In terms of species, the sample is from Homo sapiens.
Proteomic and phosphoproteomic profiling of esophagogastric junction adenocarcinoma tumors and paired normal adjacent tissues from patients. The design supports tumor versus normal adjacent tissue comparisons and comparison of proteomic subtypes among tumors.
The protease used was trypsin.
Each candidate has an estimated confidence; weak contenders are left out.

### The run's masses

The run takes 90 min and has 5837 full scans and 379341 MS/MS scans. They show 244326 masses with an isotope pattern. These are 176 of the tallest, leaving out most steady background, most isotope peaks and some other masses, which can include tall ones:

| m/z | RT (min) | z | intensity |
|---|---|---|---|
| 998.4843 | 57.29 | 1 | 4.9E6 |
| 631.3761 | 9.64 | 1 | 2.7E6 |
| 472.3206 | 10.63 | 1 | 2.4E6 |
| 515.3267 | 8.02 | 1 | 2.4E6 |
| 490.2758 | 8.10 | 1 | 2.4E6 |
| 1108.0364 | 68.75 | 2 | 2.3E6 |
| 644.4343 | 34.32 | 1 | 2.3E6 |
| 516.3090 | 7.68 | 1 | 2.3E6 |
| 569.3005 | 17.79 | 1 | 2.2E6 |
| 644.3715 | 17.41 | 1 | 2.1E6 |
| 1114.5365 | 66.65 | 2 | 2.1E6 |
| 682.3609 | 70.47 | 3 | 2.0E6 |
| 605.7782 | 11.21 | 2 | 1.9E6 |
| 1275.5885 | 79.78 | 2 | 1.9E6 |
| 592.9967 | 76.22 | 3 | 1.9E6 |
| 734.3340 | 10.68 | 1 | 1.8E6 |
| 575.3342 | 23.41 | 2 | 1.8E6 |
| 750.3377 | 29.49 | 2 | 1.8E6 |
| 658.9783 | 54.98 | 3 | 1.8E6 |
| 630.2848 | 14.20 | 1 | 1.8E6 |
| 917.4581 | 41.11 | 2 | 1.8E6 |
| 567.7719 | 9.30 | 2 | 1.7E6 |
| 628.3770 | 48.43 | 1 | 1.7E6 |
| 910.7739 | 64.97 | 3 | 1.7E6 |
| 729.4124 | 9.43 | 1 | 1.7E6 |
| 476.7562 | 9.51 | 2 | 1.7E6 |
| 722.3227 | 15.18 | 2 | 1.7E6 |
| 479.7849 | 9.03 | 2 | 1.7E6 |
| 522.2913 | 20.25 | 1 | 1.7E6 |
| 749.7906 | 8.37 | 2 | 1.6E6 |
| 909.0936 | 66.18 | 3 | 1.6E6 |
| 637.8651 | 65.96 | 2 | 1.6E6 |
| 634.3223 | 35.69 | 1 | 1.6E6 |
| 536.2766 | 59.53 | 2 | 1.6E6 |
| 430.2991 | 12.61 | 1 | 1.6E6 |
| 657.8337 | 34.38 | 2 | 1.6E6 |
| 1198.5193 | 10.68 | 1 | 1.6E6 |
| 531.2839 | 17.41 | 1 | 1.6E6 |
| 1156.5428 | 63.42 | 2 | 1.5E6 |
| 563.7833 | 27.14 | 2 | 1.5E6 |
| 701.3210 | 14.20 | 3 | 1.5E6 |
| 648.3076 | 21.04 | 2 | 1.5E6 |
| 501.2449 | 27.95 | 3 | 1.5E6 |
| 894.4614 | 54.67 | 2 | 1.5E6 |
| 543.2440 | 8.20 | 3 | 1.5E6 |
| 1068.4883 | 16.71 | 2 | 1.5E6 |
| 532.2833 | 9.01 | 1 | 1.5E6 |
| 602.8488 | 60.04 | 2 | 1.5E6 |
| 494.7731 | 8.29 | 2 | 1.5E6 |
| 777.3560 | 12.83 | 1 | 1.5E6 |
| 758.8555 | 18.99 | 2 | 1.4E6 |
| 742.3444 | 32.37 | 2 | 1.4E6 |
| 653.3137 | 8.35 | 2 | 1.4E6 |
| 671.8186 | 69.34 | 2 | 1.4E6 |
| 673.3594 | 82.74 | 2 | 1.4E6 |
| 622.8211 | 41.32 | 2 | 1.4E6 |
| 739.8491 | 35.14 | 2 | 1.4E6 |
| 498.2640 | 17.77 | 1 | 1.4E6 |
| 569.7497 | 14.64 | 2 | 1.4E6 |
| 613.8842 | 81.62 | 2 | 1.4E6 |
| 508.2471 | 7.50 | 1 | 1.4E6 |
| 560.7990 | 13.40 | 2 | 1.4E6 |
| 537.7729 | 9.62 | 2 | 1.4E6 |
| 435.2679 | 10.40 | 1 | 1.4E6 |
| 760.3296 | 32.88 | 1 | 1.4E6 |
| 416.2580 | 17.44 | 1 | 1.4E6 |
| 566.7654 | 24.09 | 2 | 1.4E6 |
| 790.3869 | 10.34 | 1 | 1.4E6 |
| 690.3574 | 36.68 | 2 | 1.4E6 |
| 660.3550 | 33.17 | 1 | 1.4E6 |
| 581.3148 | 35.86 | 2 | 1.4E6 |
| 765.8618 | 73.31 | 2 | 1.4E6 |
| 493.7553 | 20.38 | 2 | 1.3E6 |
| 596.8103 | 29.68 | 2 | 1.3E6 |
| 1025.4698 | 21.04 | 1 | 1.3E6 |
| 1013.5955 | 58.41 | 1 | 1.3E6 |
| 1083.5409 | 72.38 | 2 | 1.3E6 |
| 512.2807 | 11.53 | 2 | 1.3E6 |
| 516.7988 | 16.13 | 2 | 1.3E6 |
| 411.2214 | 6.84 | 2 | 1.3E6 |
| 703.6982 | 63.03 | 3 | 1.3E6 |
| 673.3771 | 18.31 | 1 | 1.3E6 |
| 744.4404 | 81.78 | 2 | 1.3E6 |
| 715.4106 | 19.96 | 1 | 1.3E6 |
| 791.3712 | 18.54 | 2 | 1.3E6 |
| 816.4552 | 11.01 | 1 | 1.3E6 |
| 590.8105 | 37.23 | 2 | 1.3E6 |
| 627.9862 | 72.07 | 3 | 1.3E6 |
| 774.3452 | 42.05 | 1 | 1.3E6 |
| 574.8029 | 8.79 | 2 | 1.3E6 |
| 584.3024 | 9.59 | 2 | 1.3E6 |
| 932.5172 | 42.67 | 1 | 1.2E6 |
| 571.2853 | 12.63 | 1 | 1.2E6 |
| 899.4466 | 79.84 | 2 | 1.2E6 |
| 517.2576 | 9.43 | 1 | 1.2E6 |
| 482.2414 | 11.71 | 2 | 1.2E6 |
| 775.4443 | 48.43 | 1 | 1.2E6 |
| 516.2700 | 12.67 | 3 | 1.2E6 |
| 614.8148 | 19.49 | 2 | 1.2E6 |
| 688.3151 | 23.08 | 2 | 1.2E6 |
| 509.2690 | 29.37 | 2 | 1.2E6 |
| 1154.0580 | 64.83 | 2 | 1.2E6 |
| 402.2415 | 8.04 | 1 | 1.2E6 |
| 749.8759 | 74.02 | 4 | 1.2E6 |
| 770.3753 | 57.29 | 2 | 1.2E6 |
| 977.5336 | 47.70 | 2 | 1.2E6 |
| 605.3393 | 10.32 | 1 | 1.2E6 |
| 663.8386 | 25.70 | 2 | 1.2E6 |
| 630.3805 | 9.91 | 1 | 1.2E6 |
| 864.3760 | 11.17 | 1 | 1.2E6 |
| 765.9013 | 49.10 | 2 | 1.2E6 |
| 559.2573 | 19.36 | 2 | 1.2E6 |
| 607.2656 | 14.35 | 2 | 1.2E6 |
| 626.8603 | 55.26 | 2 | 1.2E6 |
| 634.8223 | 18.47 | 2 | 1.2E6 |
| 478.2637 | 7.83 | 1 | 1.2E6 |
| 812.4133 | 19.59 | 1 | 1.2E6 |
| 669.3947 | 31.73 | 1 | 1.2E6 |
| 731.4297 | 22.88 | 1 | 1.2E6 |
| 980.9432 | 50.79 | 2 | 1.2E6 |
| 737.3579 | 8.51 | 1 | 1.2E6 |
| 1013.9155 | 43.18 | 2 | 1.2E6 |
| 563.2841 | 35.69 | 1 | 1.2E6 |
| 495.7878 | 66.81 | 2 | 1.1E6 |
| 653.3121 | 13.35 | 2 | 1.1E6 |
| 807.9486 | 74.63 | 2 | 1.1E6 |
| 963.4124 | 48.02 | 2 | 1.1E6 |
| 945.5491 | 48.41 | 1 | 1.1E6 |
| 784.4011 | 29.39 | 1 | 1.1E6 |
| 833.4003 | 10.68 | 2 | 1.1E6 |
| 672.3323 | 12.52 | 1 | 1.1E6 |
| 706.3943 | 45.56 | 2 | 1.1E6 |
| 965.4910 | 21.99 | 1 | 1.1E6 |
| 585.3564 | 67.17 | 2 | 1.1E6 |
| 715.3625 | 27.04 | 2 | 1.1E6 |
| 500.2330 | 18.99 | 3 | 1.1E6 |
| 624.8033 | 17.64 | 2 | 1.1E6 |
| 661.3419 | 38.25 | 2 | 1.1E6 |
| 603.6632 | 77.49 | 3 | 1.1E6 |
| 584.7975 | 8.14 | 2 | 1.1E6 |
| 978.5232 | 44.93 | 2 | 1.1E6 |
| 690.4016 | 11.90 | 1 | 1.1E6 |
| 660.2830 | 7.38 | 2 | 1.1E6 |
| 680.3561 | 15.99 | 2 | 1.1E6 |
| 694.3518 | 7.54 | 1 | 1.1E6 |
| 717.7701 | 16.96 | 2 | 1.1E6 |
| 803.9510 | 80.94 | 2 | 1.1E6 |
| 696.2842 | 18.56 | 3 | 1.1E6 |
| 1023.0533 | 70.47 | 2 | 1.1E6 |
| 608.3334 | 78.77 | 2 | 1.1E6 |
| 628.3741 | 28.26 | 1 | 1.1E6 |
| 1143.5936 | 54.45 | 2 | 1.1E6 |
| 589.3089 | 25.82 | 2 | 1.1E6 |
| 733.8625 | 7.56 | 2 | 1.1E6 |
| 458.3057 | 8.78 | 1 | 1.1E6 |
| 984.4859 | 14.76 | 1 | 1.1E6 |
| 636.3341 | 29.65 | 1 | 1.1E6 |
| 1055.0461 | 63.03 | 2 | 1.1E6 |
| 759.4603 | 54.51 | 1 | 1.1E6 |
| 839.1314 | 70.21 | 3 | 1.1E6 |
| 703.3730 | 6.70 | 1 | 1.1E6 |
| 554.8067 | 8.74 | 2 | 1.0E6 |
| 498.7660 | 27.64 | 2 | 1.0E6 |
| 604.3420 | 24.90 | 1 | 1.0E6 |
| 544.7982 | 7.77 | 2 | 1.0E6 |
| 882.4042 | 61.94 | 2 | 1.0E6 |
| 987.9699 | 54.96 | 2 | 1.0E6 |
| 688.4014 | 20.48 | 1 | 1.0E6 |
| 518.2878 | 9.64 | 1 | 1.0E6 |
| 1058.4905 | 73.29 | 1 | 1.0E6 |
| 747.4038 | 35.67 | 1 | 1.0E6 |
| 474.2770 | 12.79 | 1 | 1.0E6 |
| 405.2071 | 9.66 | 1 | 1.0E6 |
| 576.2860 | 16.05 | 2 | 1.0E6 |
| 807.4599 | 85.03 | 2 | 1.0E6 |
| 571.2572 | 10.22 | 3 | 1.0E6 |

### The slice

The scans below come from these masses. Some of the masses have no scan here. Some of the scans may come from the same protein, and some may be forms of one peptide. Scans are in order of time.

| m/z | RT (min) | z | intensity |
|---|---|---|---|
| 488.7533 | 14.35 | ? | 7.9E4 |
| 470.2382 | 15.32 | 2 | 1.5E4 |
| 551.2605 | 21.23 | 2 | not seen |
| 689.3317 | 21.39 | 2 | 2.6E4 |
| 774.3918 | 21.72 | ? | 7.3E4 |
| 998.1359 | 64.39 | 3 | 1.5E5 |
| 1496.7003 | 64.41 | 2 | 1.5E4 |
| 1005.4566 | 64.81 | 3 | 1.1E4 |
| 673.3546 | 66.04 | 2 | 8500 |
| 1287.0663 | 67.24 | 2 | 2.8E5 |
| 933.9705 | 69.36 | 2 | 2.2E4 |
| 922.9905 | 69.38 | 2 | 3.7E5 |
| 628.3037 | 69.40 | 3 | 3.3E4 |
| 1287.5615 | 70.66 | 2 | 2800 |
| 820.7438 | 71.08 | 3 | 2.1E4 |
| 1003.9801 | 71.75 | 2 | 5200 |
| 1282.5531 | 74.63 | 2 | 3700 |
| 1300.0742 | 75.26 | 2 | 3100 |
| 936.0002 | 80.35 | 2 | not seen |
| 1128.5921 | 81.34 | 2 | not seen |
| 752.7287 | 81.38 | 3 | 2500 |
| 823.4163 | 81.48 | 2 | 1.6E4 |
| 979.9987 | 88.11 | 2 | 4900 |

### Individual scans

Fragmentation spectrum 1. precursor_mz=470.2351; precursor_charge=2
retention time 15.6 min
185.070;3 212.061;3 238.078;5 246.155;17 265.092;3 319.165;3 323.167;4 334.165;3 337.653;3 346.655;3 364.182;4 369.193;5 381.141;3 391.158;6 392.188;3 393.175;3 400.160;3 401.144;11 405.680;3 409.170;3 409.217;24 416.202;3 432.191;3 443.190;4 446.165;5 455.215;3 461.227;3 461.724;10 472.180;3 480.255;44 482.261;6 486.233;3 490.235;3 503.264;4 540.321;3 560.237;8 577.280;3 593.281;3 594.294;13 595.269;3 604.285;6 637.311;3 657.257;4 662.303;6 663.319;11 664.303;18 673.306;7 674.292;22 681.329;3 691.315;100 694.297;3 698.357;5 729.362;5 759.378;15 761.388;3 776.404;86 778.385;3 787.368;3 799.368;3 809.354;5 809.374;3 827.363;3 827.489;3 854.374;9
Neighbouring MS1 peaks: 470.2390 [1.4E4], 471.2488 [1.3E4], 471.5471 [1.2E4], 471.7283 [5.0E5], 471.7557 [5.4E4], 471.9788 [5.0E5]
Fragment ions: no assignments
Peptide: not identified

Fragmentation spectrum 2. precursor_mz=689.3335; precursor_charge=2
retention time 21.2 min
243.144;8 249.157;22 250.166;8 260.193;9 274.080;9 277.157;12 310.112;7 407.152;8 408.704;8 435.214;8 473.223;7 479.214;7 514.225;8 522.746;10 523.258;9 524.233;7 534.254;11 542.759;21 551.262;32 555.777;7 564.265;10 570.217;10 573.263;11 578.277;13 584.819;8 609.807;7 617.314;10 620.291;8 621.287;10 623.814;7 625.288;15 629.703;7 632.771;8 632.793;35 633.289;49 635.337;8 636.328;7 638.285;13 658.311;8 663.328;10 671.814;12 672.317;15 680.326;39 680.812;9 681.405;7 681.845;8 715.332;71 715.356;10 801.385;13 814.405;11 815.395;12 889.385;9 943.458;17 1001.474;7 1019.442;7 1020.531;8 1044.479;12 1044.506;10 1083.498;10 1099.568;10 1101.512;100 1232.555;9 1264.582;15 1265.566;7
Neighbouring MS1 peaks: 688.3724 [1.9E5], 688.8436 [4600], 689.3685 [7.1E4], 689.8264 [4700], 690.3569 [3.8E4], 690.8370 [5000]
Fragment ions: 578.277 (y5) | 715.332 (y6) | 814.405 (y7) | 943.458 (y8) | 1044.506 (y9) | 522.746 (y9++) | 1101.512 (y10) | 551.262 (y10++) | 1264.582 (y11) | 632.793 (y11++) | 277.157 (b2) | 564.265 (b5) | 663.328 (b6) | 243.144 (y2-H2O) | 1083.498 (y10-H2O) | 542.759 (y10-NH3++) | 249.157 (a2) | 635.337 (a6) | 680.326 (parent-H2O++) | 680.812 (parent-NH3++) | 633.289 (y11++ iso1)
Peptide: LYGTEVHTDTNK [0.99]
Protein: Chloride intracellular channel protein 1 (CLIC1, O00299)

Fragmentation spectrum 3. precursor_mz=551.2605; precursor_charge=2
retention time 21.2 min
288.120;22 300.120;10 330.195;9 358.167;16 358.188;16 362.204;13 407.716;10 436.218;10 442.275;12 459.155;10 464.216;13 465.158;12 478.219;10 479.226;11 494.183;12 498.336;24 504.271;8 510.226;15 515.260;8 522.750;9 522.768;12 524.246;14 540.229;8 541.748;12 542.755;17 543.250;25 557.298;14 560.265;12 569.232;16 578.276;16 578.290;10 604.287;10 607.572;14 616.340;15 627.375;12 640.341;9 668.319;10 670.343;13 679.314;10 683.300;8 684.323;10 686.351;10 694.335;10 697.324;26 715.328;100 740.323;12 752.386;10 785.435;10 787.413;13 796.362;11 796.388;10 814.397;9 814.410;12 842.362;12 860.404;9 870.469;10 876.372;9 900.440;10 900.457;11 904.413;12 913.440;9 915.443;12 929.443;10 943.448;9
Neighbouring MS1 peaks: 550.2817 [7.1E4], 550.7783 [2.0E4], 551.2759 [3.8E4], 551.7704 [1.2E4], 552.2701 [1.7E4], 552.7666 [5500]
Against scan 2, this peptide measures about 276.15 Da lighter. The peaks in common include scan 2's y5, y6, y7, y8 and y9++. Shifted by that mass: scan 2's b5 to 288.120 (b3 here).
Fragment ions: 362.204 (y3) | 578.276 (y5) | 715.328 (y6) | 358.167 (y6++) | 814.410 (y7) | 943.448 (y8) | 522.750 (y9++) | 288.120 (b3) | 524.246 (b5) | 740.323 (b7) | 560.265 (y5-H2O) | 697.324 (y6-H2O) | 796.388 (y7-H2O) | 542.755 (parent-NH3++)
Peptide: GTEVHTDTNK [0.99]
Protein: Chloride intracellular channel protein 1 (CLIC1, O00299)

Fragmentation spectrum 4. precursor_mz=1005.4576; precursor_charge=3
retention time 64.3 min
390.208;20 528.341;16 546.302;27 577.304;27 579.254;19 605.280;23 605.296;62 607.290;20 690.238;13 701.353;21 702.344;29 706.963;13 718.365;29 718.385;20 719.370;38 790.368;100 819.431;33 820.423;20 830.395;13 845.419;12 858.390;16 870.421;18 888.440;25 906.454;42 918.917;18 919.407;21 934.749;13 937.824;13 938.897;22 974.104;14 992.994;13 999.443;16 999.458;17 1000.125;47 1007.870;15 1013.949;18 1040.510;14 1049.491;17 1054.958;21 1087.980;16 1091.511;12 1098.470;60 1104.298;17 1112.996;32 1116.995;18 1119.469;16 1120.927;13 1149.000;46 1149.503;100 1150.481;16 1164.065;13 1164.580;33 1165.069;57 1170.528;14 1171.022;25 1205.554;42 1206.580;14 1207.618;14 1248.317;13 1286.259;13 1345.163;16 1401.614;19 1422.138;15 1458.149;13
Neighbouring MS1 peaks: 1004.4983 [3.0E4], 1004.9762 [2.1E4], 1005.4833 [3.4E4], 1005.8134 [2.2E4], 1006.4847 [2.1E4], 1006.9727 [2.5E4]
Fragment ions: 390.208 (y3) | 546.302 (y5) | 790.368 (y7) | 919.407 (y8) | 1054.958 (y19++) | 1098.470 (y20++) | 1149.000 (y21++) | 1205.554 (y22++) | 1401.614 (y25++) | 934.749 (y25+++) | 1458.149 (y26++) | 605.296 (b5) | 718.385 (b6) | 819.431 (b7) | 906.454 (b8) | 701.353 (b6-NH3) | 888.440 (b8-H2O) | 999.458 (parent-H2O+++) | 1149.503 (y21++ iso1)
Peptide: VLDNYLTSPLPEEVDETSAEDEGVSQR plus a sodium ion in place of a proton (+21.982 Da), site not determined [0.40]
Protein: Chloride intracellular channel protein 1 (CLIC1, O00299), if the peptide is right

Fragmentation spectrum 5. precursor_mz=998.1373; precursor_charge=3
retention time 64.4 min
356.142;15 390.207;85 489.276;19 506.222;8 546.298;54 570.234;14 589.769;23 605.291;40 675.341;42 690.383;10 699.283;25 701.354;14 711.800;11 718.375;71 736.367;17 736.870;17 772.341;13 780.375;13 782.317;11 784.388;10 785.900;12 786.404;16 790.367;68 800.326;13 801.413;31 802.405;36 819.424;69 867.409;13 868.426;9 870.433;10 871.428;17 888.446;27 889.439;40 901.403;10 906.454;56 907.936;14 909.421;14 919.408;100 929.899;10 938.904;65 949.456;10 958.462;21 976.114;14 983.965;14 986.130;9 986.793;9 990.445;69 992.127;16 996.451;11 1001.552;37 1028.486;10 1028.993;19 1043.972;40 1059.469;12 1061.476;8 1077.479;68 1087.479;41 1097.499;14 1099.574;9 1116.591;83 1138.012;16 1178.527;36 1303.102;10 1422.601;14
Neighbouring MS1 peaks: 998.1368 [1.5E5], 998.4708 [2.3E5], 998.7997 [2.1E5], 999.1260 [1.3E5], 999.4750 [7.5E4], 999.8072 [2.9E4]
Fragment ions: 390.207 (y3) | 489.276 (y4) | 546.298 (y5) | 675.341 (y6) | 790.367 (y7) | 919.408 (y8) | 990.445 (y9) | 1077.479 (y10) | 1178.527 (y11) | 589.769 (y11++) | 1422.601 (y13) | 711.800 (y13++) | 938.904 (y17++) | 1043.972 (y19++) | 1087.479 (y20++) | 1138.012 (y21++) | 605.291 (b5) | 718.375 (b6) | 819.424 (b7) | 906.454 (b8) | 1116.591 (b10) | 901.403 (y8-H2O) | 1059.469 (y10-H2O) | 929.899 (y17-H2O++) | 701.354 (b6-NH3) | 801.413 (b7-H2O) | 888.446 (b8-H2O) | 1099.574 (b10-NH3) | 690.383 (a6) | 992.127 (parent-H2O+++) | 356.142 (int(PEE)) | 506.222 (int(LDNY)) | 699.283 (int(PEEVDE))
Peptide: VLDNYLTSPLPEEVDETSAEDEGVSQR [0.99]
Protein: Chloride intracellular channel protein 1 (CLIC1, O00299)

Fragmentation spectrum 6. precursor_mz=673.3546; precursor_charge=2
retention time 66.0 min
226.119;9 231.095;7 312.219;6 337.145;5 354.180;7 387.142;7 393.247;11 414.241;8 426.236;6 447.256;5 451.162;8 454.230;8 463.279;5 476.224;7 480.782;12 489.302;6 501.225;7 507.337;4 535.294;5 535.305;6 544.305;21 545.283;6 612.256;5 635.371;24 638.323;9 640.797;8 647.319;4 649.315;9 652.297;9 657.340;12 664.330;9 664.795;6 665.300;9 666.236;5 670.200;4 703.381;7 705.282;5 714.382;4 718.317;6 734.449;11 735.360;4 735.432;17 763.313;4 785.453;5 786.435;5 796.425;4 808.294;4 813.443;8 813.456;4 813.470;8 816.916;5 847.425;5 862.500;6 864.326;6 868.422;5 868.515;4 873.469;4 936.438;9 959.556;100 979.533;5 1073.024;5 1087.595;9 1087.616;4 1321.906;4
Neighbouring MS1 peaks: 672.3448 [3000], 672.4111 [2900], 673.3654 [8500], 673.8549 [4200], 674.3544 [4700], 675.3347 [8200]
Fragment ions: 393.247 (y3) | 635.371 (y5) | 734.449 (y6) | 862.500 (y7) | 959.556 (y8) | 1087.616 (y9) | 544.305 (y9++) | 387.142 (b3) | 612.256 (b5) | 489.302 (y4-NH3) | 535.305 (y9-H2O++) | 936.438 (b8-NH3) | 231.095 (a2) | 454.230 (int(PQVE)) | 714.382 (int(PQVELF))
Peptide: EEQPQVELFVK [0.99]
Protein: Chloride intracellular channel protein 1 (CLIC1, O00299)

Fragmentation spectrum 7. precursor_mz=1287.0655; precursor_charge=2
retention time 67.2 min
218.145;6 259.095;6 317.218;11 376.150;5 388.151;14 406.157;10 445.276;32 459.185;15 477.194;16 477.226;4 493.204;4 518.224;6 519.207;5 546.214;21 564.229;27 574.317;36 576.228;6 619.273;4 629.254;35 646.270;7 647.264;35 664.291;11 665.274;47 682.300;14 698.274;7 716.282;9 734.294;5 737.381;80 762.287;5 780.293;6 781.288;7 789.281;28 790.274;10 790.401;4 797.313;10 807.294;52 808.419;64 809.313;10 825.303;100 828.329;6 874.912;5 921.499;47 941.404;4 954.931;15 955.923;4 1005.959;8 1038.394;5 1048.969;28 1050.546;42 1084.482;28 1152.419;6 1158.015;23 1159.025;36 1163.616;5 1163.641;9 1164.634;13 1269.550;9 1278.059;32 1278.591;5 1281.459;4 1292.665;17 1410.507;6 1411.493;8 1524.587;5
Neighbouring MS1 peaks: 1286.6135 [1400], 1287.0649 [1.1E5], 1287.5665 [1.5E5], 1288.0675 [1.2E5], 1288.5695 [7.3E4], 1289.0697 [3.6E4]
Fragment ions: 317.218 (y3) | 445.276 (y4) | 574.317 (y5) | 737.381 (y6) | 808.419 (y7) | 921.499 (y8) | 1050.546 (y9) | 1163.641 (y10) | 1292.665 (y11) | 874.912 (y15++) | 954.931 (y16++) | 1048.969 (y18++) | 1084.482 (y19++) | 1158.015 (y20++) | 259.095 (b2) | 406.157 (b3) | 477.194 (b4) | 564.229 (b5) | 665.274 (b6) | 825.303 (b7) | 1152.419 (b10) | 1281.459 (b11) | 1410.507 (b12) | 790.401 (y7-H2O) | 388.151 (b3-H2O) | 459.185 (b4-H2O) | 546.214 (b5-H2O) | 647.264 (b6-H2O) | 807.294 (b7-H2O) | 797.313 (a7) | 1278.059 (parent-H2O++)
Peptide: EEFASTC(+57.02)PDDEEIELAYEQVAK [0.99]
Protein: Chloride intracellular channel protein 1 (CLIC1, O00299)

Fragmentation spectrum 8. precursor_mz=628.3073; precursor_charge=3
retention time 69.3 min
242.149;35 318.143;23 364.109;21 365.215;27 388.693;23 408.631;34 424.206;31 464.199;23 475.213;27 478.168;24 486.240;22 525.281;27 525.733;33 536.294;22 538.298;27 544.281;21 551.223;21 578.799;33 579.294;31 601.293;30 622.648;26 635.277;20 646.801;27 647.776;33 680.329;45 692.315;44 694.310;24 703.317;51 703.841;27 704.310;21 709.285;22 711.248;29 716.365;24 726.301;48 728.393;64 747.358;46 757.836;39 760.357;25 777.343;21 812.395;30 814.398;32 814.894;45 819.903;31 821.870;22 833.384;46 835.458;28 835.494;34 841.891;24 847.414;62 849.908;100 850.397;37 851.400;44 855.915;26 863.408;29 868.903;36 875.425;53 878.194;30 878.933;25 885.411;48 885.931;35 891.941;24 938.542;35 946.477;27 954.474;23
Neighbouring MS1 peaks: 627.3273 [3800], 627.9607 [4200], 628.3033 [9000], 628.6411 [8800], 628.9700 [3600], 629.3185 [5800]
Fragment ions: 365.215 (y3) | 525.281 (y10++) | 757.836 (y14++) | 849.908 (y16++) | 885.411 (y17++) | 692.315 (y13-NH3++)
Peptide: LAALNPESNTAGLDIFAK, carrying a calcium ion in place of two protons (+37.947 Da) at an undetermined site [0.40]
Protein: Chloride intracellular channel protein 1 (CLIC1, O00299), if the peptide is right

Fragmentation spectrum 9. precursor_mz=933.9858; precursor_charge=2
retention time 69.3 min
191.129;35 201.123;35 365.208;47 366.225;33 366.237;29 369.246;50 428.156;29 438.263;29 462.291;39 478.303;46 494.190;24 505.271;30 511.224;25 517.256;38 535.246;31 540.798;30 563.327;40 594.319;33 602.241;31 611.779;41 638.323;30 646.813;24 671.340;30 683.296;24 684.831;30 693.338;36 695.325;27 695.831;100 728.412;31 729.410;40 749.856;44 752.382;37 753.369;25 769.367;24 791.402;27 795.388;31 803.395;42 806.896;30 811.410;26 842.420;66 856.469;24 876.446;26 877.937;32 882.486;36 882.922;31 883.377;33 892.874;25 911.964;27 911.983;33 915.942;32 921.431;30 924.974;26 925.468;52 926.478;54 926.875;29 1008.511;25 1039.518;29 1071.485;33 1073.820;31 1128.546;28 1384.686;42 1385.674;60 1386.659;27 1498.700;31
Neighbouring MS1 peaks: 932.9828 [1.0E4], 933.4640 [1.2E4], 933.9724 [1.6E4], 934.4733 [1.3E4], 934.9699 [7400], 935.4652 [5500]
Fragment ions: 478.303 (y4) | 856.469 (y8) | 1384.686 (y13) | 1498.700 (y14) | 749.856 (y14++) | 369.246 (b4) | 201.123 (y2-NH3) | 563.327 (b6-NH3) | 924.974 (parent-H2O++) | 925.468 (parent-NH3++)
Peptide: LAALNPESNTAGLDIFAK with a sodium ion in place of a proton (+21.982 Da); the site is not settled [0.30]
Protein: Chloride intracellular channel protein 1 (CLIC1, O00299), if the peptide is right

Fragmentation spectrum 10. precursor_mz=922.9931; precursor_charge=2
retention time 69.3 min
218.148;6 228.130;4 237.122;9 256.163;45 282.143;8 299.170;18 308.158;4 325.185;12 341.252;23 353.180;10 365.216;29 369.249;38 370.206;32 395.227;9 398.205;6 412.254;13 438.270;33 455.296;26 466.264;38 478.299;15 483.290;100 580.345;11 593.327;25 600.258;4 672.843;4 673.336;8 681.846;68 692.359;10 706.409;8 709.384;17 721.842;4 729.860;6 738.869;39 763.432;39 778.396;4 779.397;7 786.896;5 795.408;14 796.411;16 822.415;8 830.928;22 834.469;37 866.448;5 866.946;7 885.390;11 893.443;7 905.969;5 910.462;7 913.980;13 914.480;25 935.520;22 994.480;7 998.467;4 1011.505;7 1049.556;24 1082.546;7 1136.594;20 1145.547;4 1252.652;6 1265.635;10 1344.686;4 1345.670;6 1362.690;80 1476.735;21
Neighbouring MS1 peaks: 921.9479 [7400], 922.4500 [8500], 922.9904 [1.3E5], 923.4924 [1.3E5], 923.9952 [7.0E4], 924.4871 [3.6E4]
Fragment ions: 218.148 (y2) | 365.216 (y3) | 478.299 (y4) | 593.327 (y5) | 706.409 (y6) | 763.432 (y7) | 834.469 (y8) | 935.520 (y9) | 1049.556 (y10) | 1136.594 (y11) | 1265.635 (y12) | 1362.690 (y13) | 681.846 (y13++) | 1476.735 (y14) | 738.869 (y14++) | 795.408 (y15++) | 830.928 (y16++) | 866.448 (y17++) | 256.163 (b3) | 369.249 (b4) | 483.290 (b5) | 580.345 (b6) | 709.384 (b7) | 796.411 (b8) | 910.462 (b9) | 1011.505 (b10) | 1082.546 (b11) | 1252.652 (b13) | 1344.686 (y13-H2O) | 1345.670 (y13-NH3) | 672.843 (y13-H2O++) | 673.336 (y13-NH3++) | 729.860 (y14-H2O++) | 786.896 (y15-NH3++) | 822.415 (y16-NH3++) | 466.264 (b5-NH3) | 692.359 (b7-NH3) | 778.396 (b8-H2O) | 779.397 (b8-NH3) | 893.443 (b9-NH3) | 994.480 (b10-NH3) | 341.252 (a4) | 455.296 (a5) | 913.980 (parent-H2O++) | 914.480 (parent-NH3++) | 299.170 (int(ALN)) | 325.185 (int(LNP)) | 370.206 (int(AALN)) | 600.258 (int(PESNTA)) | 866.946 (y17++ iso1)
Peptide: LAALNPESNTAGLDIFAK [0.99]
Protein: Chloride intracellular channel protein 1 (CLIC1, O00299)

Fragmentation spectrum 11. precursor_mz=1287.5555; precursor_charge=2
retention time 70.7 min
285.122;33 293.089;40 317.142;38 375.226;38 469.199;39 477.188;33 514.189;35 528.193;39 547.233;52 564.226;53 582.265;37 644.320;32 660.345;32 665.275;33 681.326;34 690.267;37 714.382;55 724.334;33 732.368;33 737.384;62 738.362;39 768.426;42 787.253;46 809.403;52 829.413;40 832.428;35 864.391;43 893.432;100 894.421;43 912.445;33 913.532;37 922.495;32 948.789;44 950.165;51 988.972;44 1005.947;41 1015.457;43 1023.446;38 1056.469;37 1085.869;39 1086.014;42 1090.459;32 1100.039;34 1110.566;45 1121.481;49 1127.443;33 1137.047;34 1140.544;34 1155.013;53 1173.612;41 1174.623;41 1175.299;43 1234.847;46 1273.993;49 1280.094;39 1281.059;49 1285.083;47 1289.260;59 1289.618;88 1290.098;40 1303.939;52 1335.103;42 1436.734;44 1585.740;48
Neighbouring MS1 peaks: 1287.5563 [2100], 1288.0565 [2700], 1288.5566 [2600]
Fragment ions: no assignments
Peptide: no peptide assigned

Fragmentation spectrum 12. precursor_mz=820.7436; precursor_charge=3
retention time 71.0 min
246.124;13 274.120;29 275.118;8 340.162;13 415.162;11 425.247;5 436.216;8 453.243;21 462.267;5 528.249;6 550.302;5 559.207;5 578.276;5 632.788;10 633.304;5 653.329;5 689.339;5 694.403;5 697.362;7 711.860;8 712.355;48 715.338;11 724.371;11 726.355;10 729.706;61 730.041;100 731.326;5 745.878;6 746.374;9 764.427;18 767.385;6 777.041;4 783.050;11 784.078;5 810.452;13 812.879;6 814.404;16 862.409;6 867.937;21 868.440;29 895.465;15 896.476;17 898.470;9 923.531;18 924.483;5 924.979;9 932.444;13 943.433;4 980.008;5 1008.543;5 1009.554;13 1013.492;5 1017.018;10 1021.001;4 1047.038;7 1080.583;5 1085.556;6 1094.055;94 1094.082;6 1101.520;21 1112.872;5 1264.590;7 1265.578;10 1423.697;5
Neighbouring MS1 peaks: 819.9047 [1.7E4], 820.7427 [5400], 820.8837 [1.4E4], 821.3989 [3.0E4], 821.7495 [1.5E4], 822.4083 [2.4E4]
Relative to scan 2, this peptide measures about 1082.56 Da heavier. Shared peaks include that scan's y5, y6, y7, y10, y11 and y11++.
Fragment ions: 578.276 (y5) | 715.338 (y6) | 814.404 (y7) | 943.433 (y8) | 1101.520 (y10) | 1264.590 (y11) | 632.788 (y11++) | 689.339 (y12++) | 745.878 (y13++) | 867.937 (y15++) | 924.483 (y16++) | 1017.018 (y18++) | 1094.055 (y20++) | 729.706 (y20+++) | 783.050 (y21+++) | 274.120 (b2) | 726.355 (b7) | 980.008 (y17-NH3++) | 1085.556 (y20-NH3++) | 246.124 (a2) | 340.162 (int(PGGQ)) | 453.243 (int(PGGQL)) | 730.041 (y20+++ iso1) | 746.374 (y13++ iso1) | 868.440 (y15++ iso1) | 924.979 (y16++ iso1)
Peptide: LC(+57.02)PGGQLPFLLYGTEVHTDTNK [0.99]
Protein: Chloride intracellular channel protein 1 (CLIC1, O00299)

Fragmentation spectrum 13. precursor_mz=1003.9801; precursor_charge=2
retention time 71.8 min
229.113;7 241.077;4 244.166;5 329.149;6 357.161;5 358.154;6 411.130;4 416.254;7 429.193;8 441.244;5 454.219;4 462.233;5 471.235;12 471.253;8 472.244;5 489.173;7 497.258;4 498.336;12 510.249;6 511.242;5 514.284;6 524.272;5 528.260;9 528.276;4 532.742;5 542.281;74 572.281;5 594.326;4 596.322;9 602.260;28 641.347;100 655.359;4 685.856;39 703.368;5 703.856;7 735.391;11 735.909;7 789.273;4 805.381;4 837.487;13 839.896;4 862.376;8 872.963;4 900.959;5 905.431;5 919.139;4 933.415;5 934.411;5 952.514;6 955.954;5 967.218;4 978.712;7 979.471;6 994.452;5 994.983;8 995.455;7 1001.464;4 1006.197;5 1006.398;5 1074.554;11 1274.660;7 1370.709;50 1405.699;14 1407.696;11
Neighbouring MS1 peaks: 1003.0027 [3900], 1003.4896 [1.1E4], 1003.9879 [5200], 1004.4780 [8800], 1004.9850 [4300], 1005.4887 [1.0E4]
Fragment ions: 416.254 (y4) | 1074.554 (y9) | 1405.699 (y12) | 703.368 (y12++) | 329.149 (b3) | 489.173 (b4) | 602.260 (b5) | 862.376 (b7) | 933.415 (b8) | 994.983 (parent-H2O++) | 995.455 (parent-NH3++) | 934.411 (b8 iso1)
Peptide: AQEC(+57.02)LPYAAWC(+57.02)QLAVAR [0.90]
Protein: 40-kDa huntingtin-associated protein (F8A1, P23610)

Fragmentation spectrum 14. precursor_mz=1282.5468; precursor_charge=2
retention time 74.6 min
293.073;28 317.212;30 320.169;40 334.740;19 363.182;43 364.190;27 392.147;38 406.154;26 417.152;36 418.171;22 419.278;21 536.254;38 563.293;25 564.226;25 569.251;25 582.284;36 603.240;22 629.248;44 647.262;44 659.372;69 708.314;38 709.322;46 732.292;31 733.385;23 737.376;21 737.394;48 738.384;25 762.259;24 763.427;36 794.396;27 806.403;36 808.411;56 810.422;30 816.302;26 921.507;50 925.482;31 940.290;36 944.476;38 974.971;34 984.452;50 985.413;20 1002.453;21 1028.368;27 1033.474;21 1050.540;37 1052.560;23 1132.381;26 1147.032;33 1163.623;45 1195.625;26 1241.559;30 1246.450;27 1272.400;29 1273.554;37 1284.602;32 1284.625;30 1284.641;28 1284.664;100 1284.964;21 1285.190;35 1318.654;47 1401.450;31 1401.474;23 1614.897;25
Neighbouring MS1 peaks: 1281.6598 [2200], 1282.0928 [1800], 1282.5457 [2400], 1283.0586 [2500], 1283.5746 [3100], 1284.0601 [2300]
Fragment ions: 317.212 (y3) | 737.376 (y6) | 808.411 (y7) | 921.507 (y8) | 1050.540 (y9) | 1163.623 (y10) | 406.154 (b3) | 564.226 (b5) | 1028.368 (b9) | 1272.400 (b11) | 1401.474 (b12) | 647.262 (b6-H2O) | 1273.554 (parent-H2O++)
Peptide: EEFASTC(+47.98)PDDEEIELAYEQVAK [0.35]
Protein: Chloride intracellular channel protein 1 (CLIC1, O00299), if the peptide is right

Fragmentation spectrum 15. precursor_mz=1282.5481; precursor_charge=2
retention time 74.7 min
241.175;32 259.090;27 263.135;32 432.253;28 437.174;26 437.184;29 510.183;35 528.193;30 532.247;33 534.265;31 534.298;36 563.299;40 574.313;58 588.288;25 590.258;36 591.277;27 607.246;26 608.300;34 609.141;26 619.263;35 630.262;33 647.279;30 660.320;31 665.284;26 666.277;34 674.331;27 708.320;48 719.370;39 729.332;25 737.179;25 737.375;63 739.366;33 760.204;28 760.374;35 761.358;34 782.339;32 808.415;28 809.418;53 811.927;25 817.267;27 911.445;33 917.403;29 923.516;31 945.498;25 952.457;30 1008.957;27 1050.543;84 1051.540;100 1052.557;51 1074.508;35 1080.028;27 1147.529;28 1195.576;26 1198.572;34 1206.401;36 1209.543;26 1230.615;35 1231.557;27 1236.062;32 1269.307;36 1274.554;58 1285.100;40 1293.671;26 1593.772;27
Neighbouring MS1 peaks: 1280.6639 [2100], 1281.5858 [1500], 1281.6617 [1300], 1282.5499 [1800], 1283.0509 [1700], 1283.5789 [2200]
Fragment ions: 574.313 (y5) | 737.375 (y6) | 808.415 (y7) | 1050.543 (y9) | 259.090 (b2) | 665.284 (b6) | 719.370 (y6-H2O) | 1051.540 (y9 iso1)
Peptide: EEFASTC(+47.98)PDDEEIELAYEQVAK [0.35]
Protein: Chloride intracellular channel protein 1 (CLIC1, O00299), if the peptide is right

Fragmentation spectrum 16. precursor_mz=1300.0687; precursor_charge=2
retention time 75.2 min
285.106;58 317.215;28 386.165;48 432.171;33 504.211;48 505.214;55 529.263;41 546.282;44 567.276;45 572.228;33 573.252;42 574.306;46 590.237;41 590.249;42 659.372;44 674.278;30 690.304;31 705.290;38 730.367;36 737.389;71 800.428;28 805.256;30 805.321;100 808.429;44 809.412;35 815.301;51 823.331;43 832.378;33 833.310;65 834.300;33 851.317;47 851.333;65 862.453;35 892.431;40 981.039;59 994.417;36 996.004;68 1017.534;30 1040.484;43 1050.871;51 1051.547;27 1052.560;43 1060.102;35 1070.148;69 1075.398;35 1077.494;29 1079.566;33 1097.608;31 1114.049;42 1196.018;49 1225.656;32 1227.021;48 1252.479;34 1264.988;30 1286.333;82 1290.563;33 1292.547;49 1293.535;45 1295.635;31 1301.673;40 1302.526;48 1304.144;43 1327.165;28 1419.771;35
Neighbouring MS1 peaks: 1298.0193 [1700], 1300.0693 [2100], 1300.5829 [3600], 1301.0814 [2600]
Fragment ions: 317.215 (y3) | 574.306 (y5) | 737.389 (y6) | 808.429 (y7) | 285.106 (b2) | 432.171 (b3) | 590.249 (b5) | 851.317 (b7) | 572.228 (b5-H2O) | 833.310 (b7-H2O)
Peptide: (+26.02)-EEFASTC(+57.02)PDDEEIELAYEQVAK [0.40]
Protein: Chloride intracellular channel protein 1 (CLIC1, O00299), if the peptide is right

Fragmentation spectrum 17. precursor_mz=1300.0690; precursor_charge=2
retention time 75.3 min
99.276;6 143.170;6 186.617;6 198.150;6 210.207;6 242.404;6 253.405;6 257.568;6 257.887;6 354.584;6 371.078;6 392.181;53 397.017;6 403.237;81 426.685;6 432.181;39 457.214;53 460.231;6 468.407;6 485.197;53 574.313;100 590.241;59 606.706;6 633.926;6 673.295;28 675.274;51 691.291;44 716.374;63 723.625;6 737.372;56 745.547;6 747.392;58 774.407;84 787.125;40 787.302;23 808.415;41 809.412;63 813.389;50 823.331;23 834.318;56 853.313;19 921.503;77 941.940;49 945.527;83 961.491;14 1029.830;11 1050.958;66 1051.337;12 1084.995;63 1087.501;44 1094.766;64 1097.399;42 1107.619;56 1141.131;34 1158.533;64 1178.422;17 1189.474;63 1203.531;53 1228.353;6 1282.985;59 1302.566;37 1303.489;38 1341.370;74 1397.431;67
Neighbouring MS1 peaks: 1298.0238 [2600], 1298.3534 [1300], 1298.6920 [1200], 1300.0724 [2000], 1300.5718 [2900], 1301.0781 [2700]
Fragment ions: 574.313 (y5) | 737.372 (y6) | 808.415 (y7) | 921.503 (y8) | 432.181 (b3) | 590.241 (b5) | 691.291 (b6) | 1178.422 (b10) | 485.197 (b4-H2O)
Peptide: (+26.02)-EEFASTC(+57.02)PDDEEIELAYEQVAK [0.40]
Protein: Chloride intracellular channel protein 1 (CLIC1, O00299), if the peptide is right

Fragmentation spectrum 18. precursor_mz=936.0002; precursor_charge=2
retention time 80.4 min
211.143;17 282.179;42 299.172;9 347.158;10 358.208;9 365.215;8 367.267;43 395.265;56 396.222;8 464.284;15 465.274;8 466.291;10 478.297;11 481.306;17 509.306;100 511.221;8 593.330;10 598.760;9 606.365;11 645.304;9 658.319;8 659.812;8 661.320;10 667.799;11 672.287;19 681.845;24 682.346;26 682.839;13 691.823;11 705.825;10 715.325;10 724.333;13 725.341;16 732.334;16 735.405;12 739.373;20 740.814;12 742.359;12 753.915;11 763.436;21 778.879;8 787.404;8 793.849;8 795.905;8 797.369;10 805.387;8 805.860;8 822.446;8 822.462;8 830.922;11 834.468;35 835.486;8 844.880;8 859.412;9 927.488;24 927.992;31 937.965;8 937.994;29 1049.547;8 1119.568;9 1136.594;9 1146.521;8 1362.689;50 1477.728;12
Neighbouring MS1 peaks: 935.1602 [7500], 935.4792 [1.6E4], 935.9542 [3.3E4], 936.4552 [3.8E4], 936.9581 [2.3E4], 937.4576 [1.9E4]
Against scan 10, this peptide measures about 26.01 Da heavier. Shared peaks include scan 10's y5, y7, y8, y10, y11, y13, y13++ and y16++. Moved by the same mass: that scan's b3 to 282.179, b4 to 395.265, b5 to 509.306, b6 to 606.365, b7 to 735.405.
Fragment ions: 365.215 (y3) | 478.297 (y4) | 593.330 (y5) | 763.436 (y7) | 834.468 (y8) | 1049.547 (y10) | 1136.594 (y11) | 1362.689 (y13) | 681.845 (y13++) | 830.922 (y16++) | 211.143 (b2) | 282.179 (b3) | 395.265 (b4) | 509.306 (b5) | 606.365 (b6) | 735.405 (b7) | 822.446 (b8) | 1119.568 (y11-NH3) | 367.267 (a4) | 927.488 (parent-NH3++) | 299.172 (int(ALN)) | 396.222 (int(ALNP)) | 682.346 (y13++ iso1) | 927.992 (parent-NH3++ iso1)
Peptide: (+26.02)-LAALNPESNTAGLDIFAK [0.90]
Protein: Chloride intracellular channel protein 1 (CLIC1, O00299)

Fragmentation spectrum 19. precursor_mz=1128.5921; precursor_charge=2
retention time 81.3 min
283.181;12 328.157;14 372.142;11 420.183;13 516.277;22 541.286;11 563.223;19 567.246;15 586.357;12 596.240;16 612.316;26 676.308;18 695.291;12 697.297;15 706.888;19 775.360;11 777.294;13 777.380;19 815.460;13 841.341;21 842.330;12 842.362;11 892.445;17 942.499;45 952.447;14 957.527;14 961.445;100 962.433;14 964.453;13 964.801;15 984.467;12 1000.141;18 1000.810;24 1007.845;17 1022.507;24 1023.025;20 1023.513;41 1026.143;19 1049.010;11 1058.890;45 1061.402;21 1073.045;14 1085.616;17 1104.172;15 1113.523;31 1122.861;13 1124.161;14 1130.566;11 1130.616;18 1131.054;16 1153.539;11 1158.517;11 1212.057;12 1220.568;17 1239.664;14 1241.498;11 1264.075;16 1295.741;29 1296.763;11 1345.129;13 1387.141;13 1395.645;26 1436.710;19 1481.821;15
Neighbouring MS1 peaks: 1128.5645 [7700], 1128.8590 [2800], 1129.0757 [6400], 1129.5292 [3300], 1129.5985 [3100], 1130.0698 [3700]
Fragment ions: 586.357 (y6) | 815.460 (y9) | 1085.616 (y12) | 1295.741 (y14) | 1481.821 (y16) | 942.499 (y20++) | 1022.507 (y21++) | 541.286 (b5) | 612.316 (b6) | 961.445 (b9)
Peptide: LVC(+57.02)PAAYGEPLQAAASALGAAVR [0.90]
Protein: 40-kDa huntingtin-associated protein (F8A1, P23610)

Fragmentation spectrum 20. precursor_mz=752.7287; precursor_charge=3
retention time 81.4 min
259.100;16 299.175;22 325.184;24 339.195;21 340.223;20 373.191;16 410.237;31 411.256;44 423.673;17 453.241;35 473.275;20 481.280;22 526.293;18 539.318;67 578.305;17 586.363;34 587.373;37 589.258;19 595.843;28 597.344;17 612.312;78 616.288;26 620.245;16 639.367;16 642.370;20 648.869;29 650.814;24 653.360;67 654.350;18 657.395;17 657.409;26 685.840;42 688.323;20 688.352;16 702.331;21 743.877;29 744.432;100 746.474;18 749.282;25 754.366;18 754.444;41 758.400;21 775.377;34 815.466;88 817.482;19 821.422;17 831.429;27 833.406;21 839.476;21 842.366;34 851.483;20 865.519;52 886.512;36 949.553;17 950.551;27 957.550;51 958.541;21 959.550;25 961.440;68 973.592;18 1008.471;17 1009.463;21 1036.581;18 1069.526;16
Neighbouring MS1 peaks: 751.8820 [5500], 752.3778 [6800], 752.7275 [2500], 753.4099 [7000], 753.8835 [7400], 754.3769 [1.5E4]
The same neutral mass as scan 19, at another charge and at about the same time. The peaks in common include scan 19's b6, b9, y6 and y9.
Fragment ions: 473.275 (y5) | 586.363 (y6) | 657.409 (y7) | 744.432 (y8) | 815.466 (y9) | 886.512 (y10) | 957.550 (y11) | 373.191 (b3) | 612.312 (b6) | 775.377 (b7) | 961.440 (b9) | 639.367 (y14-H2O++) | 410.237 (int(PLQA)) | 589.258 (int(PAAYGE))
Peptide: LVC(+57.02)PAAYGEPLQAAASALGAAVR [0.99]
Protein: 40-kDa huntingtin-associated protein (F8A1, P23610)

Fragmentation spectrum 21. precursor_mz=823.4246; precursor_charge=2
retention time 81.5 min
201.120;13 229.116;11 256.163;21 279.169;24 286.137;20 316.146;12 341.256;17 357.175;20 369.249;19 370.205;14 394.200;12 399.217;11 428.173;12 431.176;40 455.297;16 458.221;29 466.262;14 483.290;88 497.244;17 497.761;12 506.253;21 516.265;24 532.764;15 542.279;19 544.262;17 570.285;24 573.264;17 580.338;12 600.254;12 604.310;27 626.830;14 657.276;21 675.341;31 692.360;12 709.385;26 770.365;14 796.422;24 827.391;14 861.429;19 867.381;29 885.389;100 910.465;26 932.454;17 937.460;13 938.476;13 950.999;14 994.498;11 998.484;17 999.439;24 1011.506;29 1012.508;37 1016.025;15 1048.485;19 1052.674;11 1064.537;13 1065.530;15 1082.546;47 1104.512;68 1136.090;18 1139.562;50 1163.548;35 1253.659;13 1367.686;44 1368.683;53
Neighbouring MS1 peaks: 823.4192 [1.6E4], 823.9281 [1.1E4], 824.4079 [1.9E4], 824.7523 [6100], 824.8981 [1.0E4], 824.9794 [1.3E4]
Relative to scan 10, the neutral mass is about 199.14 Da lighter. Shared peaks include scan 10's b4, b5, b6, b7, b8, b9, b10 and b11. Shifted by that mass: scan 10's y4 to 279.169 (y2 here), y5 to 394.200 (y3 here), y11 to 937.460 (y9 here), y13 to 1163.548 (y11 here).
Fragment ions: 279.169 (y2) | 394.200 (y3) | 937.460 (y9) | 1163.548 (y11) | 256.163 (b3) | 369.249 (b4) | 483.290 (b5) | 580.338 (b6) | 709.385 (b7) | 796.422 (b8) | 910.465 (b9) | 1011.506 (b10) | 1082.546 (b11) | 1139.562 (b12) | 1367.686 (b14) | 1048.485 (y10-H2O) | 466.262 (b5-NH3) | 692.360 (b7-NH3) | 994.498 (b10-NH3) | 1064.537 (b11-H2O) | 1065.530 (b11-NH3) | 341.256 (a4) | 455.297 (a5) | 286.137 (int(GLD)) | 357.175 (int(AGLD)) | 370.205 (int(AALN)) | 1012.508 (b10 iso1) | 1368.683 (b14 iso1)
Peptide: LAALNPESNTAGLDIF [0.99]
Protein: Chloride intracellular channel protein 1 (CLIC1, O00299)

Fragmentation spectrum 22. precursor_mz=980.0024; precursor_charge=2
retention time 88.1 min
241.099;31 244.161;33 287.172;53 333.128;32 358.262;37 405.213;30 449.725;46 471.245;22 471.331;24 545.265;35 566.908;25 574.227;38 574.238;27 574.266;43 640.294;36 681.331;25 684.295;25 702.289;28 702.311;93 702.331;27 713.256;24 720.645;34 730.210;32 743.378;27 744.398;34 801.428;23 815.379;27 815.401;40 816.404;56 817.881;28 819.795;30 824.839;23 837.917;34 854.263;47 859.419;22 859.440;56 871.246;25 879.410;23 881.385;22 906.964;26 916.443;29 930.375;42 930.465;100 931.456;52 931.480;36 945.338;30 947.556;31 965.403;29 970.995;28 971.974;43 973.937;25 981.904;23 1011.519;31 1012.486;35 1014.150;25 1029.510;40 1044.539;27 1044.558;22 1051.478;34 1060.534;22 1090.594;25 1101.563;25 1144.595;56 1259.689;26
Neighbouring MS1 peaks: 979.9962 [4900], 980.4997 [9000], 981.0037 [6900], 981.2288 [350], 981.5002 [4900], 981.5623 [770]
Fragment ions: 244.161 (y2) | 744.398 (y6) | 859.440 (y7) | 930.465 (y8) | 1144.595 (y10) | 287.172 (b2) | 702.311 (b6) | 815.401 (b7) | 916.443 (b8) | 1029.510 (b9) | 684.295 (b6-H2O) | 1011.519 (b9-H2O) | 1012.486 (b9-NH3) | 970.995 (parent-H2O++)
Peptide: (+26.02)-FLDGNELTLADC(+57.02)NLLPK [0.75]
Protein: Chloride intracellular channel protein 1 (CLIC1, O00299), if the peptide is right

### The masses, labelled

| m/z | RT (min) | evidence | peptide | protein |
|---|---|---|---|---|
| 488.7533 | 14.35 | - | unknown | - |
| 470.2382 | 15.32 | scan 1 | unknown | - |
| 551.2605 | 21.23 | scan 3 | GTEVHTDTNK | CLIC1 |
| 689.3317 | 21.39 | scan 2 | LYGTEVHTDTNK | CLIC1 |
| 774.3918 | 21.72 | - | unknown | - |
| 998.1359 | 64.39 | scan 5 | VLDNYLTSPLPEEVDETSAEDEGVSQR | CLIC1 |
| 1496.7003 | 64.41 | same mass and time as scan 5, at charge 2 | VLDNYLTSPLPEEVDETSAEDEGVSQR | CLIC1 |
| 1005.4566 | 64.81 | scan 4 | VLDNYLTSPLPEEVDETSAEDEGVSQR and a sodium ion in place of a proton (+21.982 Da), position not fixed by the fragments (only a guess) | CLIC1, if the peptide is right |
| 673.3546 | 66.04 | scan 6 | EEQPQVELFVK | CLIC1 |
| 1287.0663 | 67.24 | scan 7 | EEFASTC(+57.02)PDDEEIELAYEQVAK | CLIC1 |
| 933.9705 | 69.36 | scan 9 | LAALNPESNTAGLDIFAK with a sodium ion in place of a proton (+21.982 Da); the site is not settled (only a guess) | CLIC1, if the peptide is right |
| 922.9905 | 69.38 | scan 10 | LAALNPESNTAGLDIFAK | CLIC1 |
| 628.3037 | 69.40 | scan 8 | LAALNPESNTAGLDIFAK and a calcium ion in place of two protons (+37.947 Da), position not fixed by the fragments (only a guess) | CLIC1, if the peptide is right |
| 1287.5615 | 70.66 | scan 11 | unknown | - |
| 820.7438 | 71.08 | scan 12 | LC(+57.02)PGGQLPFLLYGTEVHTDTNK | CLIC1 |
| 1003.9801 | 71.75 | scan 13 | AQEC(+57.02)LPYAAWC(+57.02)QLAVAR | F8A1 |
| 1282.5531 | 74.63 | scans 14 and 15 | EEFASTC(+47.98)PDDEEIELAYEQVAK (only a guess) | CLIC1, if the peptide is right |
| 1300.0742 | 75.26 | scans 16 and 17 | (+26.02)-EEFASTC(+57.02)PDDEEIELAYEQVAK (only a guess) | CLIC1, if the peptide is right |
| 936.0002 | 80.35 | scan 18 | (+26.02)-LAALNPESNTAGLDIFAK | CLIC1 |
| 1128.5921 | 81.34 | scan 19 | LVC(+57.02)PAAYGEPLQAAASALGAAVR | F8A1 |
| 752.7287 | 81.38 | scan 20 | LVC(+57.02)PAAYGEPLQAAASALGAAVR | F8A1 |
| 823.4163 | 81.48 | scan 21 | LAALNPESNTAGLDIF | CLIC1 |
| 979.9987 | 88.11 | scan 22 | (+26.02)-FLDGNELTLADC(+57.02)NLLPK (uncertain) | CLIC1, if the peptide is right |

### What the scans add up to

- Scans 2, 3, 5, 6, 7, 10, 12, 18 and 21: 8 peptides of Chloride intracellular channel protein 1 (CLIC1, O00299). These scans cover residues 3-13, 58-79, 96-113, 139-165 and 217-238 of its 241 residues. Scans 4, 8, 9, 14, 15, 16, 17 and 22 may belong here too.
- Scans 13, 19 and 20: 2 peptides of 40-kDa huntingtin-associated protein (F8A1, P23610). These scans cover residues 59-75 and 108-130 of its 371 residues.